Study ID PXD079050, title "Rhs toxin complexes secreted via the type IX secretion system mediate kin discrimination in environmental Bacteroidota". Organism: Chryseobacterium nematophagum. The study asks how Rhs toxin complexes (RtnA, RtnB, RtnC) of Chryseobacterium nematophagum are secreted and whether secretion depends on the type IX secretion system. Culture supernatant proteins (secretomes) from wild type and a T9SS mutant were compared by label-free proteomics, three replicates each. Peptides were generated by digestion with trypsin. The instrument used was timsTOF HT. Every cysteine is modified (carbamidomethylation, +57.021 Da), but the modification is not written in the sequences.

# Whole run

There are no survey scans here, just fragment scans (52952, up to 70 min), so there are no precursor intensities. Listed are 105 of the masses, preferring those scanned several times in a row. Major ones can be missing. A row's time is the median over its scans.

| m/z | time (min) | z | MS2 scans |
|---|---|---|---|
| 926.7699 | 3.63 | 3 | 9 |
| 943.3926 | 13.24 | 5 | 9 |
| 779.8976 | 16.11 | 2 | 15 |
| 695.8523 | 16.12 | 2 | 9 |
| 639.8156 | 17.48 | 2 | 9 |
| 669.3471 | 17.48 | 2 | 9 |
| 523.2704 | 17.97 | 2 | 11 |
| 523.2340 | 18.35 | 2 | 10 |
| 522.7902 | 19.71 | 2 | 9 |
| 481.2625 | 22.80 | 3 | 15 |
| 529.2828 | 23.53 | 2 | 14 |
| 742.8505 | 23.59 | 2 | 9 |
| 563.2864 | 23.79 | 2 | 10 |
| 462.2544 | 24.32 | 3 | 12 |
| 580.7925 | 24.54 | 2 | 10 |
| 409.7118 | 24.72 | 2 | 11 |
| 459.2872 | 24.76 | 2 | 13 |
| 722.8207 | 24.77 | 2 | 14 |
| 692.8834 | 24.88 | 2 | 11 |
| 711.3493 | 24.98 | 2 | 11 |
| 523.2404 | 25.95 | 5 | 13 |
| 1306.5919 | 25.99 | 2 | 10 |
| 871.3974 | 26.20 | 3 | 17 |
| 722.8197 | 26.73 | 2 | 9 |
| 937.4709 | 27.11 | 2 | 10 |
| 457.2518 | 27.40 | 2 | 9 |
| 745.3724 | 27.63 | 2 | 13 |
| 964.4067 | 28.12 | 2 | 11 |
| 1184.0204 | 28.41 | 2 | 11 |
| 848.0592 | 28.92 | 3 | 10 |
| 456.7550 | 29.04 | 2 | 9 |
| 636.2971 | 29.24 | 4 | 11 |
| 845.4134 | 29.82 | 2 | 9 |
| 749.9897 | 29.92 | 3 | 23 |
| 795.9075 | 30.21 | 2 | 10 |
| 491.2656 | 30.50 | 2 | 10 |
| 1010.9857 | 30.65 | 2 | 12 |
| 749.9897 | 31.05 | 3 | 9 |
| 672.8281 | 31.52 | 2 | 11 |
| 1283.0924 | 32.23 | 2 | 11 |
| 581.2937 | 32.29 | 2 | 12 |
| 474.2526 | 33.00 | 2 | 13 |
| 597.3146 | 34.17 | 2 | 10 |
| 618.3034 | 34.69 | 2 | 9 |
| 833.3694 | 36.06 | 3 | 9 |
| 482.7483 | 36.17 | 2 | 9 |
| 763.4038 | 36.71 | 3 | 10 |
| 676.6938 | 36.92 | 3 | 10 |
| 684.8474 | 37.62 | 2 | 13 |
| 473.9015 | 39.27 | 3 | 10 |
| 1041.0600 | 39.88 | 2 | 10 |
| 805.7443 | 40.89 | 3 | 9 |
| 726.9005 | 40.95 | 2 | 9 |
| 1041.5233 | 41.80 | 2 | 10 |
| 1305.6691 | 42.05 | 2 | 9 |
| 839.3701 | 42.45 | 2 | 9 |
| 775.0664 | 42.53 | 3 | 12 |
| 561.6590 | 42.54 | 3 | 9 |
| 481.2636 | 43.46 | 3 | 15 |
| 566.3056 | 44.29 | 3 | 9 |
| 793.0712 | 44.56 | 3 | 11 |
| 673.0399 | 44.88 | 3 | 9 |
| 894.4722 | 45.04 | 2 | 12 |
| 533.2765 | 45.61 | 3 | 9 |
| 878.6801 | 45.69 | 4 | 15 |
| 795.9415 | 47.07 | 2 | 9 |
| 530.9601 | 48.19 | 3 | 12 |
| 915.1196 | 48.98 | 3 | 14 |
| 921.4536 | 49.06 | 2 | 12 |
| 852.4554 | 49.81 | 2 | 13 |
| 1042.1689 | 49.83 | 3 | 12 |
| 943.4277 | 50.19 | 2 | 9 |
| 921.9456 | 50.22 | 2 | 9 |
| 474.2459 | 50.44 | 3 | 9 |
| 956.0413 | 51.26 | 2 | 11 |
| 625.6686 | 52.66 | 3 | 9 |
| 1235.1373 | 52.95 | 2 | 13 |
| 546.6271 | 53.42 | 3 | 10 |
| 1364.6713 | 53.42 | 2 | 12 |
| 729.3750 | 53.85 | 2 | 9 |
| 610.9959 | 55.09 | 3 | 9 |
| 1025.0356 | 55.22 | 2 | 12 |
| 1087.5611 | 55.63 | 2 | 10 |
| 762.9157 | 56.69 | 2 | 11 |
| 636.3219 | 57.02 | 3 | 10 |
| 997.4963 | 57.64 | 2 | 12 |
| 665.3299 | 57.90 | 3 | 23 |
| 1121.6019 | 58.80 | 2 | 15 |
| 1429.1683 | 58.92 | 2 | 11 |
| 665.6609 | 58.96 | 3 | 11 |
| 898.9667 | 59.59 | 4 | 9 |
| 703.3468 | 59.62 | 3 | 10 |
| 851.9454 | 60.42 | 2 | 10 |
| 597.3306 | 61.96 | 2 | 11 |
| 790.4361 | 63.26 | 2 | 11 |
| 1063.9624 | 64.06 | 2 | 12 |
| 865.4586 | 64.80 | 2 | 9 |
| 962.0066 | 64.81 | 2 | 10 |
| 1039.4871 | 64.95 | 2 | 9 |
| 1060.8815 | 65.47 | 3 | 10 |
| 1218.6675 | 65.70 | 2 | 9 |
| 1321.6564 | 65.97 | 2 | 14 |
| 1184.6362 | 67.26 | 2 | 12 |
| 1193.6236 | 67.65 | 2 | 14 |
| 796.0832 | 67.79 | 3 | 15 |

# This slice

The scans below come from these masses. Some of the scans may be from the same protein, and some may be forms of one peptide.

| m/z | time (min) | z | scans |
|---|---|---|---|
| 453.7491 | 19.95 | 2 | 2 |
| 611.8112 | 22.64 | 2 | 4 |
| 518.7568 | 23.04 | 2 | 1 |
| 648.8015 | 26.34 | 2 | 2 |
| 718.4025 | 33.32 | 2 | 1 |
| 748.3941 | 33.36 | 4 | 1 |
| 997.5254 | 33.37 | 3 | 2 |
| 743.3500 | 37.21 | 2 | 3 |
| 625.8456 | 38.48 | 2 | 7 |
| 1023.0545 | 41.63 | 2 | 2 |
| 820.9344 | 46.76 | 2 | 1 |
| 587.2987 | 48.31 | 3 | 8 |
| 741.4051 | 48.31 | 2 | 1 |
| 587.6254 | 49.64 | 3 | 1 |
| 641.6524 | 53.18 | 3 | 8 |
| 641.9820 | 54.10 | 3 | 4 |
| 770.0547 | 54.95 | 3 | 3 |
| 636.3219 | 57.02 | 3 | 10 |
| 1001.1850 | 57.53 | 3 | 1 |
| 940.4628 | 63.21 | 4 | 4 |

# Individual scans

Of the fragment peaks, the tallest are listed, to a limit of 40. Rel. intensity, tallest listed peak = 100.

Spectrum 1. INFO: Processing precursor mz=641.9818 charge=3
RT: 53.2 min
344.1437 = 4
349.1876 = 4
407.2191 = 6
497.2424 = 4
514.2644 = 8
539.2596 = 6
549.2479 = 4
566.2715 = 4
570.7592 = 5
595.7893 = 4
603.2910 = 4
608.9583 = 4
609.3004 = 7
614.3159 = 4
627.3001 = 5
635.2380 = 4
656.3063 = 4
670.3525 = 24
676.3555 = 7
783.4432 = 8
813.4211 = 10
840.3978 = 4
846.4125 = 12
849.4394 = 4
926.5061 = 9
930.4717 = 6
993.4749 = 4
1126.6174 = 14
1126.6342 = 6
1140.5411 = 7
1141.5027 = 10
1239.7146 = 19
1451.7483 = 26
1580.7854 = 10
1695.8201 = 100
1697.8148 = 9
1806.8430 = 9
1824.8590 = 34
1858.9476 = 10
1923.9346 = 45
Putative IDs:
1. YDNRPSLFM[+15.9949]LGVGYKF isolated at M+1 - 0.40
What each peak is: b8(2+) at 497.2424; y4 at 514.2644; b9(2+) at 570.7592; b10(2+) at 627.3001; y6 at 670.3525; y7 at 783.4432; b7 at 846.4125; y8 at 930.4717; b8 at 993.4749

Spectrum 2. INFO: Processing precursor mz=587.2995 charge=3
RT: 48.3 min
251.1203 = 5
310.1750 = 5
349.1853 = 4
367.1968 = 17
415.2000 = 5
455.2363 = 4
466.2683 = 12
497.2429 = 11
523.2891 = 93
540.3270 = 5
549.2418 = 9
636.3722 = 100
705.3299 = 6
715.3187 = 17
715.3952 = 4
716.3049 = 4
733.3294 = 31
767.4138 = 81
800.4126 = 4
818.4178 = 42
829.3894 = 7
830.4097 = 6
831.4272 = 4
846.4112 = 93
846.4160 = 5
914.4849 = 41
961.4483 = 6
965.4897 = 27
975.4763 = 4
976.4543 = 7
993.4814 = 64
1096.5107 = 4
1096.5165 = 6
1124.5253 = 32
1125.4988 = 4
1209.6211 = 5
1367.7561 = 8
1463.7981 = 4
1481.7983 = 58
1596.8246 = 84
Putative IDs:
1. YDNRPSLFMLGVGYK - 0.99
What each peak is: y2 at 310.1750; y3-H2O at 349.1853; y3 at 367.1968; b7-NH3(2+) at 415.2000; internal NRPS at 455.2363; y4 at 466.2683; b8(2+) at 497.2429; y5 at 523.2891; b4 at 549.2418; y6 at 636.3722; a6 at 705.3299; b6-H2O at 715.3187; b6-NH3 at 716.3049; b6 at 733.3294; y7 at 767.4138; a7 at 818.4178; b7-NH3 at 829.3894; b7 at 846.4112; y8 at 914.4849; a8 at 965.4897; b8-H2O at 975.4763; b8-NH3 at 976.4543; b8 at 993.4814; b9 at 1124.5253; y12 at 1367.7561; y13-H2O at 1463.7981; y13 at 1481.7983; y14 at 1596.8246

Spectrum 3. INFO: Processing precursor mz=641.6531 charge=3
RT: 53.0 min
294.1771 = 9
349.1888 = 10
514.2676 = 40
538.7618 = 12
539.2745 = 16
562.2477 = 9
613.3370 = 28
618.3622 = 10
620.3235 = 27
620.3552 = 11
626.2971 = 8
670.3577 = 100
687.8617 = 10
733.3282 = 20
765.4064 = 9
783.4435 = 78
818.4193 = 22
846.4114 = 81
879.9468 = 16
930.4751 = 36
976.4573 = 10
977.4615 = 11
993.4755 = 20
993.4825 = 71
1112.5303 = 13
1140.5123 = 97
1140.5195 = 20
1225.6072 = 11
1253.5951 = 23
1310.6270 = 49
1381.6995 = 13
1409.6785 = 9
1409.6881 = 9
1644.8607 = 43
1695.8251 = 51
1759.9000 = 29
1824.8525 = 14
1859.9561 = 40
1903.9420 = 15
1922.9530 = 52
Compared with scan 2, this peptide measures about 163.06 Da heavier. Recurring here: scan 2's b6, b7 and b8. Moved by the same mass: scan 2's y7 to 930.4751 (y8 here), y13 to 1644.8607 (y14 here), y14 to 1759.9000 (y15 here).
Putative IDs:
1. YDNRPSLFM[+15.9949]LGVGYKF - 0.99
What each peak is: y2 at 294.1771; internal GYK at 349.1888; y4 at 514.2676; y9(2+) at 539.2745; b9-NH3(2+) at 562.2477; y5 at 613.3370; parent-CH4SO(3+) at 620.3235; y6 at 670.3577; y12(2+) at 687.8617; b6 at 733.3282; y7 at 783.4435; a7 at 818.4193; b7 at 846.4114; y8 at 930.4751; b8-NH3 at 976.4573; b8-NH3 isotope at 977.4615; b8 at 993.4755; b9 at 1140.5123; a10 at 1225.6072; b10 at 1253.5951; b11 at 1310.6270; a12 at 1381.6995; b12 at 1409.6881; y14 at 1644.8607; y15 at 1759.9000; parent at 1922.9530

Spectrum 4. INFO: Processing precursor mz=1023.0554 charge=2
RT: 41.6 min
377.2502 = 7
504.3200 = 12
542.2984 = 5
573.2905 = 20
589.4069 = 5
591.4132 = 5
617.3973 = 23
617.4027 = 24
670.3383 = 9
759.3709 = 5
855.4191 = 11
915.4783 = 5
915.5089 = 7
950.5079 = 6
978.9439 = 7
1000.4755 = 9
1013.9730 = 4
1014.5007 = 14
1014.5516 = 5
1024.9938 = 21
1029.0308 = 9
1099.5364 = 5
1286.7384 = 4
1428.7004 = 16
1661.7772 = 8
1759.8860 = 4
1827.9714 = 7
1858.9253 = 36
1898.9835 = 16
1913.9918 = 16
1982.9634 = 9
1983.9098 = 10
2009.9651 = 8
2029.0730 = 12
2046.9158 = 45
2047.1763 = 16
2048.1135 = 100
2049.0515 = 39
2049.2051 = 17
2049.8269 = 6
Putative IDs:
1. KYIVLPSDKLEWPEEAK - 0.90
What each peak is: a3 at 377.2502; b4 at 504.3200; y5 at 573.2905; a5 at 589.4069; b5 at 617.4027; internal PSDKLE at 670.3383; y6 at 759.3709; parent-NH3(2+) at 1014.5516; b11 at 1286.7384; y12 at 1428.7004; b15 at 1827.9714; b16 at 1898.9835

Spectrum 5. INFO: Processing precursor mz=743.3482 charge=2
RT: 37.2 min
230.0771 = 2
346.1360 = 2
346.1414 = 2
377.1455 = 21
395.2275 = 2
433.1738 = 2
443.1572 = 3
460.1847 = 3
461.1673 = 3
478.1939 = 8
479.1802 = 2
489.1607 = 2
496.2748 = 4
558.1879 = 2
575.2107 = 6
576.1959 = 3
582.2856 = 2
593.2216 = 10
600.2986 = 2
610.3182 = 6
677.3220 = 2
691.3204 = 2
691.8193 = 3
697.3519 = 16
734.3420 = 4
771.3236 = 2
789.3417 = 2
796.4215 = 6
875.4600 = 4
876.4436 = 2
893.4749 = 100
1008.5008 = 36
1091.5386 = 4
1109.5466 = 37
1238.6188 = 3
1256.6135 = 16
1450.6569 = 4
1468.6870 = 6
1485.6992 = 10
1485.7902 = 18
Putative IDs:
1. NDFTDPVSNTTFK - 0.99
What each peak is: b2 at 230.0771; b3 at 377.1455; y3 at 395.2275; b4-H2O at 460.1847; b4-NH3 at 461.1673; b4 at 478.1939; internal DFTD at 479.1802; y4 at 496.2748; b5-H2O at 575.2107; b5-NH3 at 576.1959; b5 at 593.2216; internal PVSNTT at 600.2986; y5 at 610.3182; y12-H2O(2+) at 677.3220; y6 at 697.3519; parent-H2O(2+) at 734.3420; b7-H2O at 771.3236; b7 at 789.3417; y7 at 796.4215; y8-H2O at 875.4600; y8-NH3 at 876.4436; y8 at 893.4749; y9 at 1008.5008; y10-H2O at 1091.5386; y10 at 1109.5466; y11 at 1256.6135

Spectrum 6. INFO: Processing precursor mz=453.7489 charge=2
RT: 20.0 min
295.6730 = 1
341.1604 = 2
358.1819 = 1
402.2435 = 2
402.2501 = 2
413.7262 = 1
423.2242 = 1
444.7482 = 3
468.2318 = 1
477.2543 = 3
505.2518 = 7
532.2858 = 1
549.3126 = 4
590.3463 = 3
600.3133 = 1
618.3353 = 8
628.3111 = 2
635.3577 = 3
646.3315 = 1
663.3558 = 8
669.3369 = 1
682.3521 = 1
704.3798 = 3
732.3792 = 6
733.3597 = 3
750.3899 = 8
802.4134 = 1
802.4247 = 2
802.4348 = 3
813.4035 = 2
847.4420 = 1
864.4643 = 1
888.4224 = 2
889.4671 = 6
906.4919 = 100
Putative IDs:
1. SRNFINR - 0.98
What each peak is: b3-NH3 at 341.1604; b3 at 358.1819; y3 at 402.2435; parent-H2O(2+) at 444.7482; a4 at 477.2543; b4 at 505.2518; y4-NH3 at 532.2858; y4 at 549.3126; b5 at 618.3353; y5-NH3 at 646.3315; y5 at 663.3558; a6 at 704.3798; b6 at 732.3792; y6-NH3 at 802.4348; parent at 906.4919

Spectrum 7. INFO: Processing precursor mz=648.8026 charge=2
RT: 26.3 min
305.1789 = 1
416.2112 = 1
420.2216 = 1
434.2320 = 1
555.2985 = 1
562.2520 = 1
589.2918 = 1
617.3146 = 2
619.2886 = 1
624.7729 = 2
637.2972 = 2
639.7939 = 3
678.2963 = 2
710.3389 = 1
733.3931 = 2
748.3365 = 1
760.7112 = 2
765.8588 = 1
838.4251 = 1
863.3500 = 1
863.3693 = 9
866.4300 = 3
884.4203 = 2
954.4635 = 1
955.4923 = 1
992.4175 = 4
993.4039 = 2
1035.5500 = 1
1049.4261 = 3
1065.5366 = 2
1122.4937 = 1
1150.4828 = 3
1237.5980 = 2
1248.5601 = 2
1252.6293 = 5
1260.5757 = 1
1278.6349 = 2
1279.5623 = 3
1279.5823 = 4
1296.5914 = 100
Putative IDs:
1. FRWEEDEGTK - 0.99
What each peak is: y3 at 305.1789; y4-H2O at 416.2112; y4 at 434.2320; b4 at 619.2886; parent-H2O(2+) at 639.7939; y6 at 678.2963; b5 at 748.3365; b6 at 863.3693; b7 at 992.4175; y8 at 993.4039; b8 at 1049.4261; b9 at 1150.4828

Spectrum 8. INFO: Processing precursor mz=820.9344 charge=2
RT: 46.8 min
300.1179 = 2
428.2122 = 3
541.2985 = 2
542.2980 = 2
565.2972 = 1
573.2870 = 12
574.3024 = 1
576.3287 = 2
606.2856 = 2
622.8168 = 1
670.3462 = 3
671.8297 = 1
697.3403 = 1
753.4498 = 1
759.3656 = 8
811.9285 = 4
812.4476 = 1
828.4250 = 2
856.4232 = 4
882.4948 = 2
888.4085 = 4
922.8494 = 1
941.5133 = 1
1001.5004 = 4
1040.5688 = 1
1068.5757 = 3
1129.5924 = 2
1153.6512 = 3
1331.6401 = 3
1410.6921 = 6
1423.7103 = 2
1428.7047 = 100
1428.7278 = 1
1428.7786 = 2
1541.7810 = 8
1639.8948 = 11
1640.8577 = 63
Against scan 4, this peptide measures about 404.24 Da lighter. Recurring here: scan 4's y5, y6 and y12. Shifted by that mass: scan 4's b11 to 882.4948 (b8 here), b15 to 1423.7103 (b12 here).
Putative IDs:
1. VLPSDKLEWPEEAK - 0.99
What each peak is: internal PSD at 300.1179; internal PSDK at 428.2122; internal PSDKL at 541.2985; y9(2+) at 565.2972; y5 at 573.2870; b10-H2O(2+) at 574.3024; y10(2+) at 622.8168; b7 at 753.4498; y6 at 759.3656; parent-H2O(2+) at 811.9285; b8 at 882.4948; y7 at 888.4085; y8 at 1001.5004; b9 at 1068.5757; y9 at 1129.5924; y11 at 1331.6401; y12-H2O at 1410.6921; b12 at 1423.7103; y12 at 1428.7047; y13 at 1541.7810; parent at 1640.8577

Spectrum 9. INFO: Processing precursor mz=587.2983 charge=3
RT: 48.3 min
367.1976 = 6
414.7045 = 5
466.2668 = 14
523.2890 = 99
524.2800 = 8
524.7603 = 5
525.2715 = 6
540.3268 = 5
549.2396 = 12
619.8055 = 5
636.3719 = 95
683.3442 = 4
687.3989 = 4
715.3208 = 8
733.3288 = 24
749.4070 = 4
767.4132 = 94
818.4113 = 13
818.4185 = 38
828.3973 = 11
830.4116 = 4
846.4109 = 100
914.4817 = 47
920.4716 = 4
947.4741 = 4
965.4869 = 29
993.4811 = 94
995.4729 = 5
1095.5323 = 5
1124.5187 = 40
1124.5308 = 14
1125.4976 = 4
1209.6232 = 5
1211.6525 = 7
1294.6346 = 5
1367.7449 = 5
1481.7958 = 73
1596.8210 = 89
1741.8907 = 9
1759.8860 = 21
Same precursor as scan 2 and at about the same time. Recurring here: scan 2's y4, y5, y6, y7, y8, y12, y13 and y14.
Putative IDs:
1. YDNRPSLFMLGVGYK - 0.99
What each peak is: y3 at 367.1976; b7-H2O(2+) at 414.7045; y4 at 466.2668; y5 at 523.2890; b4 at 549.2396; y6 at 636.3719; b6-H2O at 715.3208; b6 at 733.3288; y7 at 767.4132; a7 at 818.4185; b7-H2O at 828.3973; b7 at 846.4109; y8 at 914.4817; a8 at 965.4869; b8 at 993.4811; b9 at 1124.5187; y11 at 1211.6525; b11 at 1294.6346; y12 at 1367.7449; y13 at 1481.7958; y14 at 1596.8210; parent at 1759.8860

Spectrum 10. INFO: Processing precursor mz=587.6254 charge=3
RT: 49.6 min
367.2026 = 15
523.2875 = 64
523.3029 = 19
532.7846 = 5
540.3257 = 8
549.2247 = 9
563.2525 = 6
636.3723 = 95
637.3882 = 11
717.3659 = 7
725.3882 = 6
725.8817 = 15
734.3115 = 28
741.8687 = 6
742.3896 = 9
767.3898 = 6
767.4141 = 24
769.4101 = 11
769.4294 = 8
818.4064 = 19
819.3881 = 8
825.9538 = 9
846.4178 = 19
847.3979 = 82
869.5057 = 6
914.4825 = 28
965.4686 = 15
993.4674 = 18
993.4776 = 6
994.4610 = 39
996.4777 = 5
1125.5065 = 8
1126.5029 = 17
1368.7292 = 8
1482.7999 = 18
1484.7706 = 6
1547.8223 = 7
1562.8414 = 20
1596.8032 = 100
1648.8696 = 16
Compared with scan 2, the neutral mass is about 0.98 Da heavier. Recurring here: scan 2's y3, y5, y6, y7 and y8. Shifted by that mass: scan 2's b6 to 734.3115, b7 to 847.3979, b8 to 994.4610, b9 to 1125.5065.
Putative IDs:
1. YDN[+0.9840]RPSLFMLGVGYK - 0.90
What each peak is: y3 at 367.2026; y5 at 523.2875; b9(2+) at 563.2525; y6 at 636.3723; b6 at 734.3115; y7 at 767.4141; b7 at 847.3979; y8 at 914.4825; b8 at 994.4610; b9 at 1125.5065

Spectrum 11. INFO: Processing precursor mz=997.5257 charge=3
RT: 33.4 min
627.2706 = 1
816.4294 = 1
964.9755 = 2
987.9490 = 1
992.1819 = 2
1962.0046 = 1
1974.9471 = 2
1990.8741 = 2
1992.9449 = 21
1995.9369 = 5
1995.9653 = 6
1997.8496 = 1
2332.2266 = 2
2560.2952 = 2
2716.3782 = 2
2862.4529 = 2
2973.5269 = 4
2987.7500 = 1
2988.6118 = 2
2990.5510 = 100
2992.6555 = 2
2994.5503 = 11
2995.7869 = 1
Putative IDs:
1. KTSDNILEKPANIETSSFNNKVEGVQK - 0.60
What each peak is: y18 at 1962.0046; y21 at 2332.2266; b23 at 2560.2952; b25 at 2716.3782; y26 at 2862.4529; parent at 2990.5510

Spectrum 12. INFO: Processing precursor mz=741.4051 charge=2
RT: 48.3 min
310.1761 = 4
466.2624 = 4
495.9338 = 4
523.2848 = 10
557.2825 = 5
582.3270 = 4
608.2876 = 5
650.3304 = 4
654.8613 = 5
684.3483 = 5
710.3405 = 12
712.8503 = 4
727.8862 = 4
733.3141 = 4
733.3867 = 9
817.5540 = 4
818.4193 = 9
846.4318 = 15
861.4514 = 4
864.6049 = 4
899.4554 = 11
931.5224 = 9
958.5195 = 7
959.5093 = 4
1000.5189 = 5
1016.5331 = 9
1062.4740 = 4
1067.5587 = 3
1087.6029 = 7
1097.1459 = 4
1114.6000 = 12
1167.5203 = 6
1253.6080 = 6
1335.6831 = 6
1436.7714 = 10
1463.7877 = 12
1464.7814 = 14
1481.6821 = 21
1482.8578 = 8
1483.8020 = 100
Against scan 9, the neutral mass is about 278.08 Da lighter. Recurring here: scan 9's y4 and y5. Shifted by that mass: that scan's b9 to 846.4318 (b7 here).
Putative IDs:
1. NRPSLFMLGVGYK - 0.98
What each peak is: y2 at 310.1761; y4 at 466.2624; y5 at 523.2848; b7 at 846.4318; a8 at 931.5224; b8 at 959.5093; b9 at 1016.5331; y10 at 1114.6000; b12 at 1335.6831

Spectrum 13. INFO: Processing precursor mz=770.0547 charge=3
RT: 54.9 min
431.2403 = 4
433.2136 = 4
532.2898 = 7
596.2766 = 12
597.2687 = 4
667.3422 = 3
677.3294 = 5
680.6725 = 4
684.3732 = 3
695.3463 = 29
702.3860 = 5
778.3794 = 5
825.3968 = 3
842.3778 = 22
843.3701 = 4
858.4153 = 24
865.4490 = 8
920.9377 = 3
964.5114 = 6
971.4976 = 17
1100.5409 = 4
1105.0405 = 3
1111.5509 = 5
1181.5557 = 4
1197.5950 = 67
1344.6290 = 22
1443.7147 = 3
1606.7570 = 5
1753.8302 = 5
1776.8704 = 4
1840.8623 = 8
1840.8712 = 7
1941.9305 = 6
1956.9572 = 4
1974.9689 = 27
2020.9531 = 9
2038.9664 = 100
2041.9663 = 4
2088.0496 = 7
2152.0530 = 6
Putative IDs:
1. VGLPTSFYVM[+15.9949]PELYYTHFK - 0.99
What each peak is: y3 at 431.2403; y4 at 532.2898; internal PTSFY at 596.2766; b7-H2O at 684.3732; y5 at 695.3463; b7 at 702.3860; y6 at 858.4153; b8 at 865.4490; y14(2+) at 920.9377; b9 at 964.5114; y7 at 971.4976; y8 at 1100.5409; y18(2+) at 1105.0405; b10 at 1111.5509; y9 at 1197.5950; y10 at 1344.6290; y11 at 1443.7147; y12 at 1606.7570; y13 at 1753.8302; b15 at 1776.8704; y14 at 1840.8623; y15 at 1941.9305; y16-CH4SO at 1974.9689; y16-H2O at 2020.9531; y16 at 2038.9664; y17-CH4SO at 2088.0496; y17 at 2152.0530

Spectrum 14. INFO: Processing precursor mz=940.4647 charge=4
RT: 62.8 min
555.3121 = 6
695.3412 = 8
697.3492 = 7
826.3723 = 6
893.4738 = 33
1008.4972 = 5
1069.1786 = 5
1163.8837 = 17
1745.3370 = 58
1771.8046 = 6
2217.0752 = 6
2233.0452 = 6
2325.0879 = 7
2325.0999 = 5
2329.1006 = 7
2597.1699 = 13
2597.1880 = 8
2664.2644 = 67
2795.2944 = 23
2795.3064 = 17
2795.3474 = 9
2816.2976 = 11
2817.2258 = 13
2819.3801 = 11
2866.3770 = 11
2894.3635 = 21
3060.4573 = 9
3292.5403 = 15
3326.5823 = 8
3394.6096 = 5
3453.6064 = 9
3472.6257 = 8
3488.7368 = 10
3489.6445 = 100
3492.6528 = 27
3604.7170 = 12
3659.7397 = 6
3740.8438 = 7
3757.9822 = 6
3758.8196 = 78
Against scan 5, the neutral mass is about 2273.15 Da heavier. Recurring here: scan 5's y6, y8 and y9. Shifted by that mass: scan 5's b5 to 2866.3770 (b24 here).
Putative IDs:
1. VGLPTSFYVMPELYYTHFKNDFTDPVSNTTFK - 0.90
What each peak is: b6 at 555.3121; internal PTSFYV at 695.3412; y6 at 697.3492; y8 at 893.4738; y9 at 1008.4972; y29(3+) at 1163.8837; y29(2+) at 1745.3370; y19 at 2325.0879; y22 at 2664.2644; y23 at 2795.3064; b24 at 2866.3770; y24 at 2894.3635; y29-NH3 at 3472.6257; y29 at 3489.6445; y31 at 3659.7397; parent at 3758.8196

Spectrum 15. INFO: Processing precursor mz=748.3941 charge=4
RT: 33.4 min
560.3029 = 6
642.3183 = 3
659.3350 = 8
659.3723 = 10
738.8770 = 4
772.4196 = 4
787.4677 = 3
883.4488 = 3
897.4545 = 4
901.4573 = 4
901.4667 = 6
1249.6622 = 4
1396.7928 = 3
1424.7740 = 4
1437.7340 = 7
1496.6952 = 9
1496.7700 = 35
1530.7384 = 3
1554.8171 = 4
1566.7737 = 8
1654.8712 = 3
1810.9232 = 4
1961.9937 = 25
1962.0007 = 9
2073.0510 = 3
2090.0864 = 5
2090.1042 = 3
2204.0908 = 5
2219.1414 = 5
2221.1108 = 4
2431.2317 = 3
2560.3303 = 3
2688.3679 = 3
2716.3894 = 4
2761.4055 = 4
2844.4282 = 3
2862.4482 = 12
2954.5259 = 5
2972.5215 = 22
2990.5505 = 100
Putative IDs:
1. KTSDNILEKPANIETSSFNNKVEGVQK - 0.99
What each peak is: y5 at 560.3029; b6 at 659.3350; y6 at 659.3723; b7 at 772.4196; y7 at 787.4677; b8-H2O at 883.4488; y16(2+) at 897.4545; b8 at 901.4667; y11 at 1249.6622; b13 at 1424.7740; y13 at 1437.7340; y14 at 1566.7737; b15 at 1654.8712; b17-H2O at 1810.9232; y18 at 1961.9937; y19 at 2090.0864; b20 at 2204.0908; y20 at 2219.1414; b22 at 2431.2317; a25 at 2688.3679; b25 at 2716.3894; y25 at 2761.4055; b26 at 2844.4282; y26 at 2862.4482; parent at 2990.5505

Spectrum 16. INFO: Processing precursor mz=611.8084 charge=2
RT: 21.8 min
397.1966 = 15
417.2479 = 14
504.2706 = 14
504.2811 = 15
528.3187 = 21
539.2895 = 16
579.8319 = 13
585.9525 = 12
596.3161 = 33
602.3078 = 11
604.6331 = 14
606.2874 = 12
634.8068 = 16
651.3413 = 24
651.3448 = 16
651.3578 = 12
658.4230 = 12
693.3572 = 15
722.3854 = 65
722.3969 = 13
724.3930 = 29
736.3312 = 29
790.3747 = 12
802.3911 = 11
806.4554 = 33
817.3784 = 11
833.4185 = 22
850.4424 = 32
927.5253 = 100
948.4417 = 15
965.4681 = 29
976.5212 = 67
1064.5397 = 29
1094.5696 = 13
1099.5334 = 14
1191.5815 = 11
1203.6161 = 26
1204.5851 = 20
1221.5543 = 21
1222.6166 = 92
Putative IDs:
1. GTVN[+0.9840]QAFDGKGK - 0.95
What each peak is: y5 at 504.2811; y6 at 651.3448; y7 at 722.3854; y8-NH3 at 833.4185; y8 at 850.4424; y9-NH3 at 948.4417; y9 at 965.4681; y10 at 1064.5397

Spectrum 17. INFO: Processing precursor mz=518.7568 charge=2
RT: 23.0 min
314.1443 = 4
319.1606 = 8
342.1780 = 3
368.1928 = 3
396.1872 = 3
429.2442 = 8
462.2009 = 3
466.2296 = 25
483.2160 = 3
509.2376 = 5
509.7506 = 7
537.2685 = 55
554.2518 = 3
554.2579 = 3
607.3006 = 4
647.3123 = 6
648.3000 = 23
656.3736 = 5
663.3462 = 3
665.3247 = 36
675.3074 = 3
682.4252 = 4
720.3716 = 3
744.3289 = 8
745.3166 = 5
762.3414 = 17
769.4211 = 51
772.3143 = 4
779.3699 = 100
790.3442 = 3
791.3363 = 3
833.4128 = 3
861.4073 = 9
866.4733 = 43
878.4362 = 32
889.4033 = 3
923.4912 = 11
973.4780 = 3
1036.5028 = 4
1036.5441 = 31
Putative IDs:
1. GTVNQAFDGK - 0.99
What each peak is: internal NQA at 314.1443; y3 at 319.1606; internal VNQ at 342.1780; internal QAFD at 462.2009; y4 at 466.2296; b5-NH3 at 483.2160; parent-H2O(2+) at 509.7506; y5 at 537.2685; b6-NH3 at 554.2579; y6-H2O at 647.3123; y6-NH3 at 648.3000; y6 at 665.3247; y7-NH3 at 762.3414; y7 at 779.3699; y8-NH3 at 861.4073; y8 at 878.4362; parent at 1036.5028

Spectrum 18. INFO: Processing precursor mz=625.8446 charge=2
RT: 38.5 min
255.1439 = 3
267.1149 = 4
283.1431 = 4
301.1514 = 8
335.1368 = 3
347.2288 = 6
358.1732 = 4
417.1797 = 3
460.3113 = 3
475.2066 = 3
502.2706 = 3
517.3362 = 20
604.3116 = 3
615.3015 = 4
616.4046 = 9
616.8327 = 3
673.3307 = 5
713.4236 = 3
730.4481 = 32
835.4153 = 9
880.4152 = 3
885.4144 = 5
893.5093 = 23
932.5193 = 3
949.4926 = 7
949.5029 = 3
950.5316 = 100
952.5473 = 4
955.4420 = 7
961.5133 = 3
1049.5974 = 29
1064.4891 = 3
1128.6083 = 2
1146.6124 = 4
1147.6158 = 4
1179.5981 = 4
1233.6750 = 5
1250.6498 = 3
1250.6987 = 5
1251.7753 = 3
Putative IDs:
1. NSVGYNVGLSLK - 0.99
What each peak is: b3-H2O at 283.1431; b3 at 301.1514; internal GYN at 335.1368; y3 at 347.2288; b4 at 358.1732; y4 at 460.3113; y5 at 517.3362; y6 at 616.4046; parent-H2O(2+) at 616.8327; y7-NH3 at 713.4236; y7 at 730.4481; y8 at 893.5093; y9-H2O at 932.5193; y9 at 950.5316; y10 at 1049.5974

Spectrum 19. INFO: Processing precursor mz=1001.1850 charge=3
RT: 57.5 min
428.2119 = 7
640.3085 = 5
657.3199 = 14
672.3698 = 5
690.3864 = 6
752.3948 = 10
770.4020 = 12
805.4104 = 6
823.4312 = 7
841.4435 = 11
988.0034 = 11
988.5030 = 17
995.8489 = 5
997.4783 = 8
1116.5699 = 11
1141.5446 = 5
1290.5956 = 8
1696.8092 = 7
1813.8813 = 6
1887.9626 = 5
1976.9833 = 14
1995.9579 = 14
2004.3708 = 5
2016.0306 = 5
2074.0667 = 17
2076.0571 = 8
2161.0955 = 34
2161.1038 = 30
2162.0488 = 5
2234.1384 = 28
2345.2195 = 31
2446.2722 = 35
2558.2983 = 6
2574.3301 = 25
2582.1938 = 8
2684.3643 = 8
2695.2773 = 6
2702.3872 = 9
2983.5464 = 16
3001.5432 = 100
Putative IDs:
1. DALQQTLASVSFSNPIAMTHLAETAEKK - 0.90
What each peak is: b4 at 428.2119; b6 at 657.3199; b7-H2O at 752.3948; b7 at 770.4020; b8-H2O at 823.4312; b8 at 841.4435; y18(2+) at 988.0034; y18(2+) isotope at 988.5030; y21(2+) at 1116.5699; y17 at 1887.9626; y19 at 2074.0667; y20 at 2161.0955; y22 at 2345.2195; y23 at 2446.2722; y24 at 2574.3301; y25-H2O at 2684.3643; y25 at 2702.3872; parent at 3001.5432

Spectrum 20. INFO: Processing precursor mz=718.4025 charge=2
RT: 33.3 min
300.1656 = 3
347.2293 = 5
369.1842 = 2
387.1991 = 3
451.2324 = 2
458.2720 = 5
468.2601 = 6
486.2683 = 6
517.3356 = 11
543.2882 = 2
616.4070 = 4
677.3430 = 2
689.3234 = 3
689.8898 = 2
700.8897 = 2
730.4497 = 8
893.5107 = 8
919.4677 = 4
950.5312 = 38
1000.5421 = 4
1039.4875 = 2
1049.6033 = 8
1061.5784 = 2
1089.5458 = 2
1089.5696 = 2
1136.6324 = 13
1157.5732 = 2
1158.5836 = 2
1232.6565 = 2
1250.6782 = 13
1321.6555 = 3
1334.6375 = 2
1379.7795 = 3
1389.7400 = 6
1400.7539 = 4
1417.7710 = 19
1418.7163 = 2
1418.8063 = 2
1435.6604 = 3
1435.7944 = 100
Against scan 18, this peptide measures about 185.12 Da heavier. Shared peaks include that scan's y3, y5, y6, y7, y8, y9 and y10. Shifted by that mass: scan 18's b3 to 486.2683 (b5 here), b4 to 543.2882 (b6 here).
Putative IDs:
1. GKNSVGYNVGLSLK - 0.99
What each peak is: b3 at 300.1656; y3 at 347.2293; b4 at 387.1991; b9-H2O(2+) at 451.2324; a5 at 458.2720; b5-H2O at 468.2601; b5 at 486.2683; y5 at 517.3356; b6 at 543.2882; y6 at 616.4070; b7-NH3 at 689.3234; y13(2+) at 689.8898; y7 at 730.4497; y8 at 893.5107; b9 at 919.4677; y9 at 950.5312; y10 at 1049.6033; a11 at 1061.5784; b11 at 1089.5696; y11 at 1136.6324; b12-H2O at 1158.5836; y12-H2O at 1232.6565; y12 at 1250.6782; parent at 1435.7944

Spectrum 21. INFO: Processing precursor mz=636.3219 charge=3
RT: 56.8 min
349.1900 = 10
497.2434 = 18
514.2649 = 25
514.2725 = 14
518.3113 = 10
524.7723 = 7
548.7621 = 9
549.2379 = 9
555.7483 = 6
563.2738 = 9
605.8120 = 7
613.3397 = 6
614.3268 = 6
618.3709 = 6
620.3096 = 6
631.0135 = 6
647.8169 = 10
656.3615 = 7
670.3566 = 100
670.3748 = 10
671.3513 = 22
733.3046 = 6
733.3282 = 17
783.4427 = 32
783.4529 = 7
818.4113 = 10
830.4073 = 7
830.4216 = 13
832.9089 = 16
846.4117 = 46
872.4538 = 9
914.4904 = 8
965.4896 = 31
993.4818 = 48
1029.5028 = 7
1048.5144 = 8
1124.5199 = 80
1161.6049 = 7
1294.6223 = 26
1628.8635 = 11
Against scan 3, the neutral mass is about 15.99 Da lighter. Shared peaks include scan 3's b6, b7, b8, y4, y5, y6 and y7. Shifted by that mass: that scan's b9 to 1124.5199, b11 to 1294.6223, y8 to 914.4904, y14 to 1628.8635.
Putative IDs:
1. YDNRPSLFMLGVGYKF - 0.99
What each peak is: internal GYK at 349.1900; b8(2+) at 497.2434; y4 at 514.2649; b4 at 549.2379; y5 at 613.3397; b11(2+) at 647.8169; y6 at 670.3566; y12-NH3(2+) at 671.3513; b6 at 733.3282; y7 at 783.4427; a7 at 818.4113; b7 at 846.4117; y15(2+) at 872.4538; y8 at 914.4904; a8 at 965.4896; b8 at 993.4818; b9 at 1124.5199; b11 at 1294.6223; y14 at 1628.8635

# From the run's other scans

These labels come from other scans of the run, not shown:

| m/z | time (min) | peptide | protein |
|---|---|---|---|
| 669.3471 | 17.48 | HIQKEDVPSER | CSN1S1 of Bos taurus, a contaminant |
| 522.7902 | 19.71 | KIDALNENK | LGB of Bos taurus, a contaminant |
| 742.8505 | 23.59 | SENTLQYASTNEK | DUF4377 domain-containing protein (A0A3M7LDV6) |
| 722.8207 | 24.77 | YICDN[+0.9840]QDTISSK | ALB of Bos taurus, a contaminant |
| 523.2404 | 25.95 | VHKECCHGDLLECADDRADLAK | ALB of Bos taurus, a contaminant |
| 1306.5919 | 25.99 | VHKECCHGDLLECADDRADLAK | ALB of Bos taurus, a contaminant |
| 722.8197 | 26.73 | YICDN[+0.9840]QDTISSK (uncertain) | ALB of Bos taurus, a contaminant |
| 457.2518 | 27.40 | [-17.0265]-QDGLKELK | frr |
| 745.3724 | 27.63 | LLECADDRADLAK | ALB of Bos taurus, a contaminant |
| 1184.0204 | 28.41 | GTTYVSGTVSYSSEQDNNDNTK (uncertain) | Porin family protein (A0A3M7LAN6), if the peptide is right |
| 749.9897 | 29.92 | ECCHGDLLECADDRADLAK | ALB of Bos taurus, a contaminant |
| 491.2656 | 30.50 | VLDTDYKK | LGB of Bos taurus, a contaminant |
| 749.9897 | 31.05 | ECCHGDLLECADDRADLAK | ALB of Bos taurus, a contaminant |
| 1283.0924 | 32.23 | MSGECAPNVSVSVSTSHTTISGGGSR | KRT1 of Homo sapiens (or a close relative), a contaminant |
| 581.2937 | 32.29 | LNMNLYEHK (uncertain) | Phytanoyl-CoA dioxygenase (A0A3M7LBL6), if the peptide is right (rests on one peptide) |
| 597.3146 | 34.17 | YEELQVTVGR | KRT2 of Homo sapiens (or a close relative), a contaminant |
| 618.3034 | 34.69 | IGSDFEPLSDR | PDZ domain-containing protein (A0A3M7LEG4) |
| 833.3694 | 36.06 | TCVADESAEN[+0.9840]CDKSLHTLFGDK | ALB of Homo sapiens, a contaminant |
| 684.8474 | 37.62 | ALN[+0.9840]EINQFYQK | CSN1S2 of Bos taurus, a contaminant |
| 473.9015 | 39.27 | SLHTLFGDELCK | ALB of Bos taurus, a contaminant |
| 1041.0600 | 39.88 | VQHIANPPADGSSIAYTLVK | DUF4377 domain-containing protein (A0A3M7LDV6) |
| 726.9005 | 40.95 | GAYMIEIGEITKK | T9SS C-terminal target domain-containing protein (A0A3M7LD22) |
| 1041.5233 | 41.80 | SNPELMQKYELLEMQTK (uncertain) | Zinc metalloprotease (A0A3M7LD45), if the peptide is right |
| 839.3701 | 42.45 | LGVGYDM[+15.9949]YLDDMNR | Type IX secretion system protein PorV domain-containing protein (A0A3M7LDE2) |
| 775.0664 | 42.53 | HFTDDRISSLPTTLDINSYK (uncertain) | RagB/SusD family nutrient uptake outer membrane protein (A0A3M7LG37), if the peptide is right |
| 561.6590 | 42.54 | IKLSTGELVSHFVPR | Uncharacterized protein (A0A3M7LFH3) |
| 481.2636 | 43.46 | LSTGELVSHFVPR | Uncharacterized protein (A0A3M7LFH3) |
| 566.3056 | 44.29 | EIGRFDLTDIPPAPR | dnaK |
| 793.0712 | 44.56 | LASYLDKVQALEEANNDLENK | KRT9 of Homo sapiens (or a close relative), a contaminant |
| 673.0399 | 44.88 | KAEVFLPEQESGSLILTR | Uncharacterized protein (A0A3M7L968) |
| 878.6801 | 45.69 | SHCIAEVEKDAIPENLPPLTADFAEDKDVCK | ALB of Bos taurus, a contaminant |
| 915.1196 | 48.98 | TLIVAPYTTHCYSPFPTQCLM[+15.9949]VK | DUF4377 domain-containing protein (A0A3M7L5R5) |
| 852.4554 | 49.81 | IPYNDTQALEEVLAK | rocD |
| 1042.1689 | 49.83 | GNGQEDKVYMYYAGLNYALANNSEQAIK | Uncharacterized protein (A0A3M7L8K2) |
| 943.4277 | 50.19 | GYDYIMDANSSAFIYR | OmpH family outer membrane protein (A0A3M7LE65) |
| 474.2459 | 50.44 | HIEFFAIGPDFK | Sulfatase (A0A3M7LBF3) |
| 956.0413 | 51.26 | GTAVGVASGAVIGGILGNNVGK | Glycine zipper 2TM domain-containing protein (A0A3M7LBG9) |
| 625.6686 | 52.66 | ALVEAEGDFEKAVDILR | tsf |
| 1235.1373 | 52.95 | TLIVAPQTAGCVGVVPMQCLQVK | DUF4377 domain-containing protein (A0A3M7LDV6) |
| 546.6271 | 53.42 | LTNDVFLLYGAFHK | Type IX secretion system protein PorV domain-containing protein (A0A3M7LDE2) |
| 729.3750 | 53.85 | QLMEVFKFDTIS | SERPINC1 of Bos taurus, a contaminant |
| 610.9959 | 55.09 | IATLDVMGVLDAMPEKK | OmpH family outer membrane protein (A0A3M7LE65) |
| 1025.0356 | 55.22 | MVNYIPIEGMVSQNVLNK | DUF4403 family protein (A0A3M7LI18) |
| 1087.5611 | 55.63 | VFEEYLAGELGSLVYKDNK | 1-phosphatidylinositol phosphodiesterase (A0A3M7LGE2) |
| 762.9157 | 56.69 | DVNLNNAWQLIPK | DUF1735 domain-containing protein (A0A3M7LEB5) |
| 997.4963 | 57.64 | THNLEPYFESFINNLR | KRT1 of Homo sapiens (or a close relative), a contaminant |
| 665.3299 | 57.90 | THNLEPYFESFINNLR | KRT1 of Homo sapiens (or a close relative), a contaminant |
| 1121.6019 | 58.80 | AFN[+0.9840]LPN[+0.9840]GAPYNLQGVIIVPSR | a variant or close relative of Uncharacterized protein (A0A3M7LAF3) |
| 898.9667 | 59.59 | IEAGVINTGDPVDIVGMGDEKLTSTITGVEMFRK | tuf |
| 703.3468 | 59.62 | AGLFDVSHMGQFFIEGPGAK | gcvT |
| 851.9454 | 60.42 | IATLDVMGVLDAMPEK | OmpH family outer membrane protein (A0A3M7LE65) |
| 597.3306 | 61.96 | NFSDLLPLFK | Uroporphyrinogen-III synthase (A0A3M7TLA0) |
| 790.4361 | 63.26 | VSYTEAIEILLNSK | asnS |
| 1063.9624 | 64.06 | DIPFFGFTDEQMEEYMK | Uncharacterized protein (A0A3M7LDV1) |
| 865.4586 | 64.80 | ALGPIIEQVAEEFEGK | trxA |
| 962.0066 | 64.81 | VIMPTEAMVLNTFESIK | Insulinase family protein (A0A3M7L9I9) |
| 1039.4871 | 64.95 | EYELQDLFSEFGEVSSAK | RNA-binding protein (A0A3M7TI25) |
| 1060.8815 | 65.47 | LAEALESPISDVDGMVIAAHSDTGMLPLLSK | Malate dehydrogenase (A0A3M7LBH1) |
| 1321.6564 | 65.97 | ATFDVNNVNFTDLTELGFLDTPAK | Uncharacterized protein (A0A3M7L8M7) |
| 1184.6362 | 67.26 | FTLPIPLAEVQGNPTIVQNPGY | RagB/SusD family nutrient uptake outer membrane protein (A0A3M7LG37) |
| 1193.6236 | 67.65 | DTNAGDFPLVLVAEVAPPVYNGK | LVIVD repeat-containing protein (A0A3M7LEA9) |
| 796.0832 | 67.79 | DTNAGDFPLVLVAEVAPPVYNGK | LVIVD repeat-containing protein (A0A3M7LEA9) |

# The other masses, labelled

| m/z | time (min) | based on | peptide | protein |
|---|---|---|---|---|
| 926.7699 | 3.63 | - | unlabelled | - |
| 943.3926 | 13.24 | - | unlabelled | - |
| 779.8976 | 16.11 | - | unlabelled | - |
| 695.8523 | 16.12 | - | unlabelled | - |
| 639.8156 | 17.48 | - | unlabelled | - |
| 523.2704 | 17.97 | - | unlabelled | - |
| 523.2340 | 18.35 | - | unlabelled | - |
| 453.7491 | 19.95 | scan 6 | SRNFINR | PorT family protein (A0A3M7LHW3) |
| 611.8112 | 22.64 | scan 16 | GTVN[+0.9840]QAFDGKGK | PorT family protein (A0A3M7LHW3) |
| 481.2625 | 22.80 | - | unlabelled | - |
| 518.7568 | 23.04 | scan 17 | GTVNQAFDGK | PorT family protein (A0A3M7LHW3) |
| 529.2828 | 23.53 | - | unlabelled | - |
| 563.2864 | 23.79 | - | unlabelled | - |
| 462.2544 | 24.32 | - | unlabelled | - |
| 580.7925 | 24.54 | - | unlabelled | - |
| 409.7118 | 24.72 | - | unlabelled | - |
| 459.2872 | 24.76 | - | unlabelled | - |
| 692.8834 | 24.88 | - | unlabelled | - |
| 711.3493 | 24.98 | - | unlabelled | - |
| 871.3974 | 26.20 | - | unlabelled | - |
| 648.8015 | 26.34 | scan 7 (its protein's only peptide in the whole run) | FRWEEDEGTK | SRPBCC domain-containing protein (A0A3M7TEW5) (rests on one peptide) |
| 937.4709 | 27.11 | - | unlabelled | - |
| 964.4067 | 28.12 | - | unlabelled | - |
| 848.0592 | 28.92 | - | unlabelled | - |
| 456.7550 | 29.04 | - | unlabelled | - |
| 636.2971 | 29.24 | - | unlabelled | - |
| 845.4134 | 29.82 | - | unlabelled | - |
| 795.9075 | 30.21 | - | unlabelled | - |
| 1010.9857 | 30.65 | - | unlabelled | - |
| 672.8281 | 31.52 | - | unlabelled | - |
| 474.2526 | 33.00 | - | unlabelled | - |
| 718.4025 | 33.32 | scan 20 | GKNSVGYNVGLSLK | PorT family protein (A0A3M7LHW3) |
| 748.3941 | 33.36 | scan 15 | KTSDNILEKPANIETSSFNNKVEGVQK | Uncharacterized protein (A0A3M7LCN5) |
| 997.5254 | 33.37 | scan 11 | KTSDNILEKPANIETSSFNNKVEGVQK (uncertain) | Uncharacterized protein (A0A3M7LCN5), if the peptide is right |
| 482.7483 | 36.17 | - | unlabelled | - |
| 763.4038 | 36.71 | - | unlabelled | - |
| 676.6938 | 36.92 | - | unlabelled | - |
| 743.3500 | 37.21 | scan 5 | NDFTDPVSNTTFK | PorT family protein (A0A3M7LHW3) |
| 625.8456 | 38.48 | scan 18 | NSVGYNVGLSLK | PorT family protein (A0A3M7LHW3) |
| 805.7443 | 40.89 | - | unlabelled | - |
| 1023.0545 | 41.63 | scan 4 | KYIVLPSDKLEWPEEAK | Uncharacterized protein (A0A3M7LCN5) |
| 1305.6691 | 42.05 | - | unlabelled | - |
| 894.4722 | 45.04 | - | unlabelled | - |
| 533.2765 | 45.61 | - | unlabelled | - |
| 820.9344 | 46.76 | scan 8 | VLPSDKLEWPEEAK | Uncharacterized protein (A0A3M7LCN5) |
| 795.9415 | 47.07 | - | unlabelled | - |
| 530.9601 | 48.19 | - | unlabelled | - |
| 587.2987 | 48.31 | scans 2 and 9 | YDNRPSLFMLGVGYK | PorT family protein (A0A3M7LHW3) |
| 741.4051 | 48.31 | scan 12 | NRPSLFMLGVGYK | PorT family protein (A0A3M7LHW3) |
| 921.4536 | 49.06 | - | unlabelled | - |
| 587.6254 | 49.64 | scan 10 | YDN[+0.9840]RPSLFMLGVGYK | PorT family protein (A0A3M7LHW3) |
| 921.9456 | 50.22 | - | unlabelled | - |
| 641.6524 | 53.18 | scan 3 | YDNRPSLFM[+15.9949]LGVGYKF | PorT family protein (A0A3M7LHW3) |
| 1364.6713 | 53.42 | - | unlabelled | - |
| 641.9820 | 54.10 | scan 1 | YDNRPSLFM[+15.9949]LGVGYKF isolated at M+1 (only a guess) | PorT family protein (A0A3M7LHW3), if the peptide is right |
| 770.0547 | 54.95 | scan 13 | VGLPTSFYVM[+15.9949]PELYYTHFK | PorT family protein (A0A3M7LHW3) |
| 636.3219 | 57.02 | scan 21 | YDNRPSLFMLGVGYKF | PorT family protein (A0A3M7LHW3) |
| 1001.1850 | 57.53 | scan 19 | DALQQTLASVSFSNPIAMTHLAETAEKK | Uncharacterized protein (A0A3M7LCN5) |
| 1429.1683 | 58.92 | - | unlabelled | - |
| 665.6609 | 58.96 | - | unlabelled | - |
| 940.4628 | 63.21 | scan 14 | VGLPTSFYVMPELYYTHFKNDFTDPVSNTTFK | PorT family protein (A0A3M7LHW3) |
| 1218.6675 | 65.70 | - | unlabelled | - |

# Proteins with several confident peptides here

- Scans 2, 3, 5, 6, 9, 10, 12, 13, 14, 16, 17, 18, 20 and 21: 11 peptides of PorT family protein (D1632_01150, A0A3M7LHW3). These scans cover residues 42-97, 176-182 and 190-205 of its 205 residues. Scan 1 may belong here too.
- Scans 4, 8, 15 and 19: 4 peptides of Uncharacterized protein (D1632_04940, A0A3M7LCN5). These scans cover residues 54-70 and 122-175 of its 254 residues. Scan 11 may belong here too.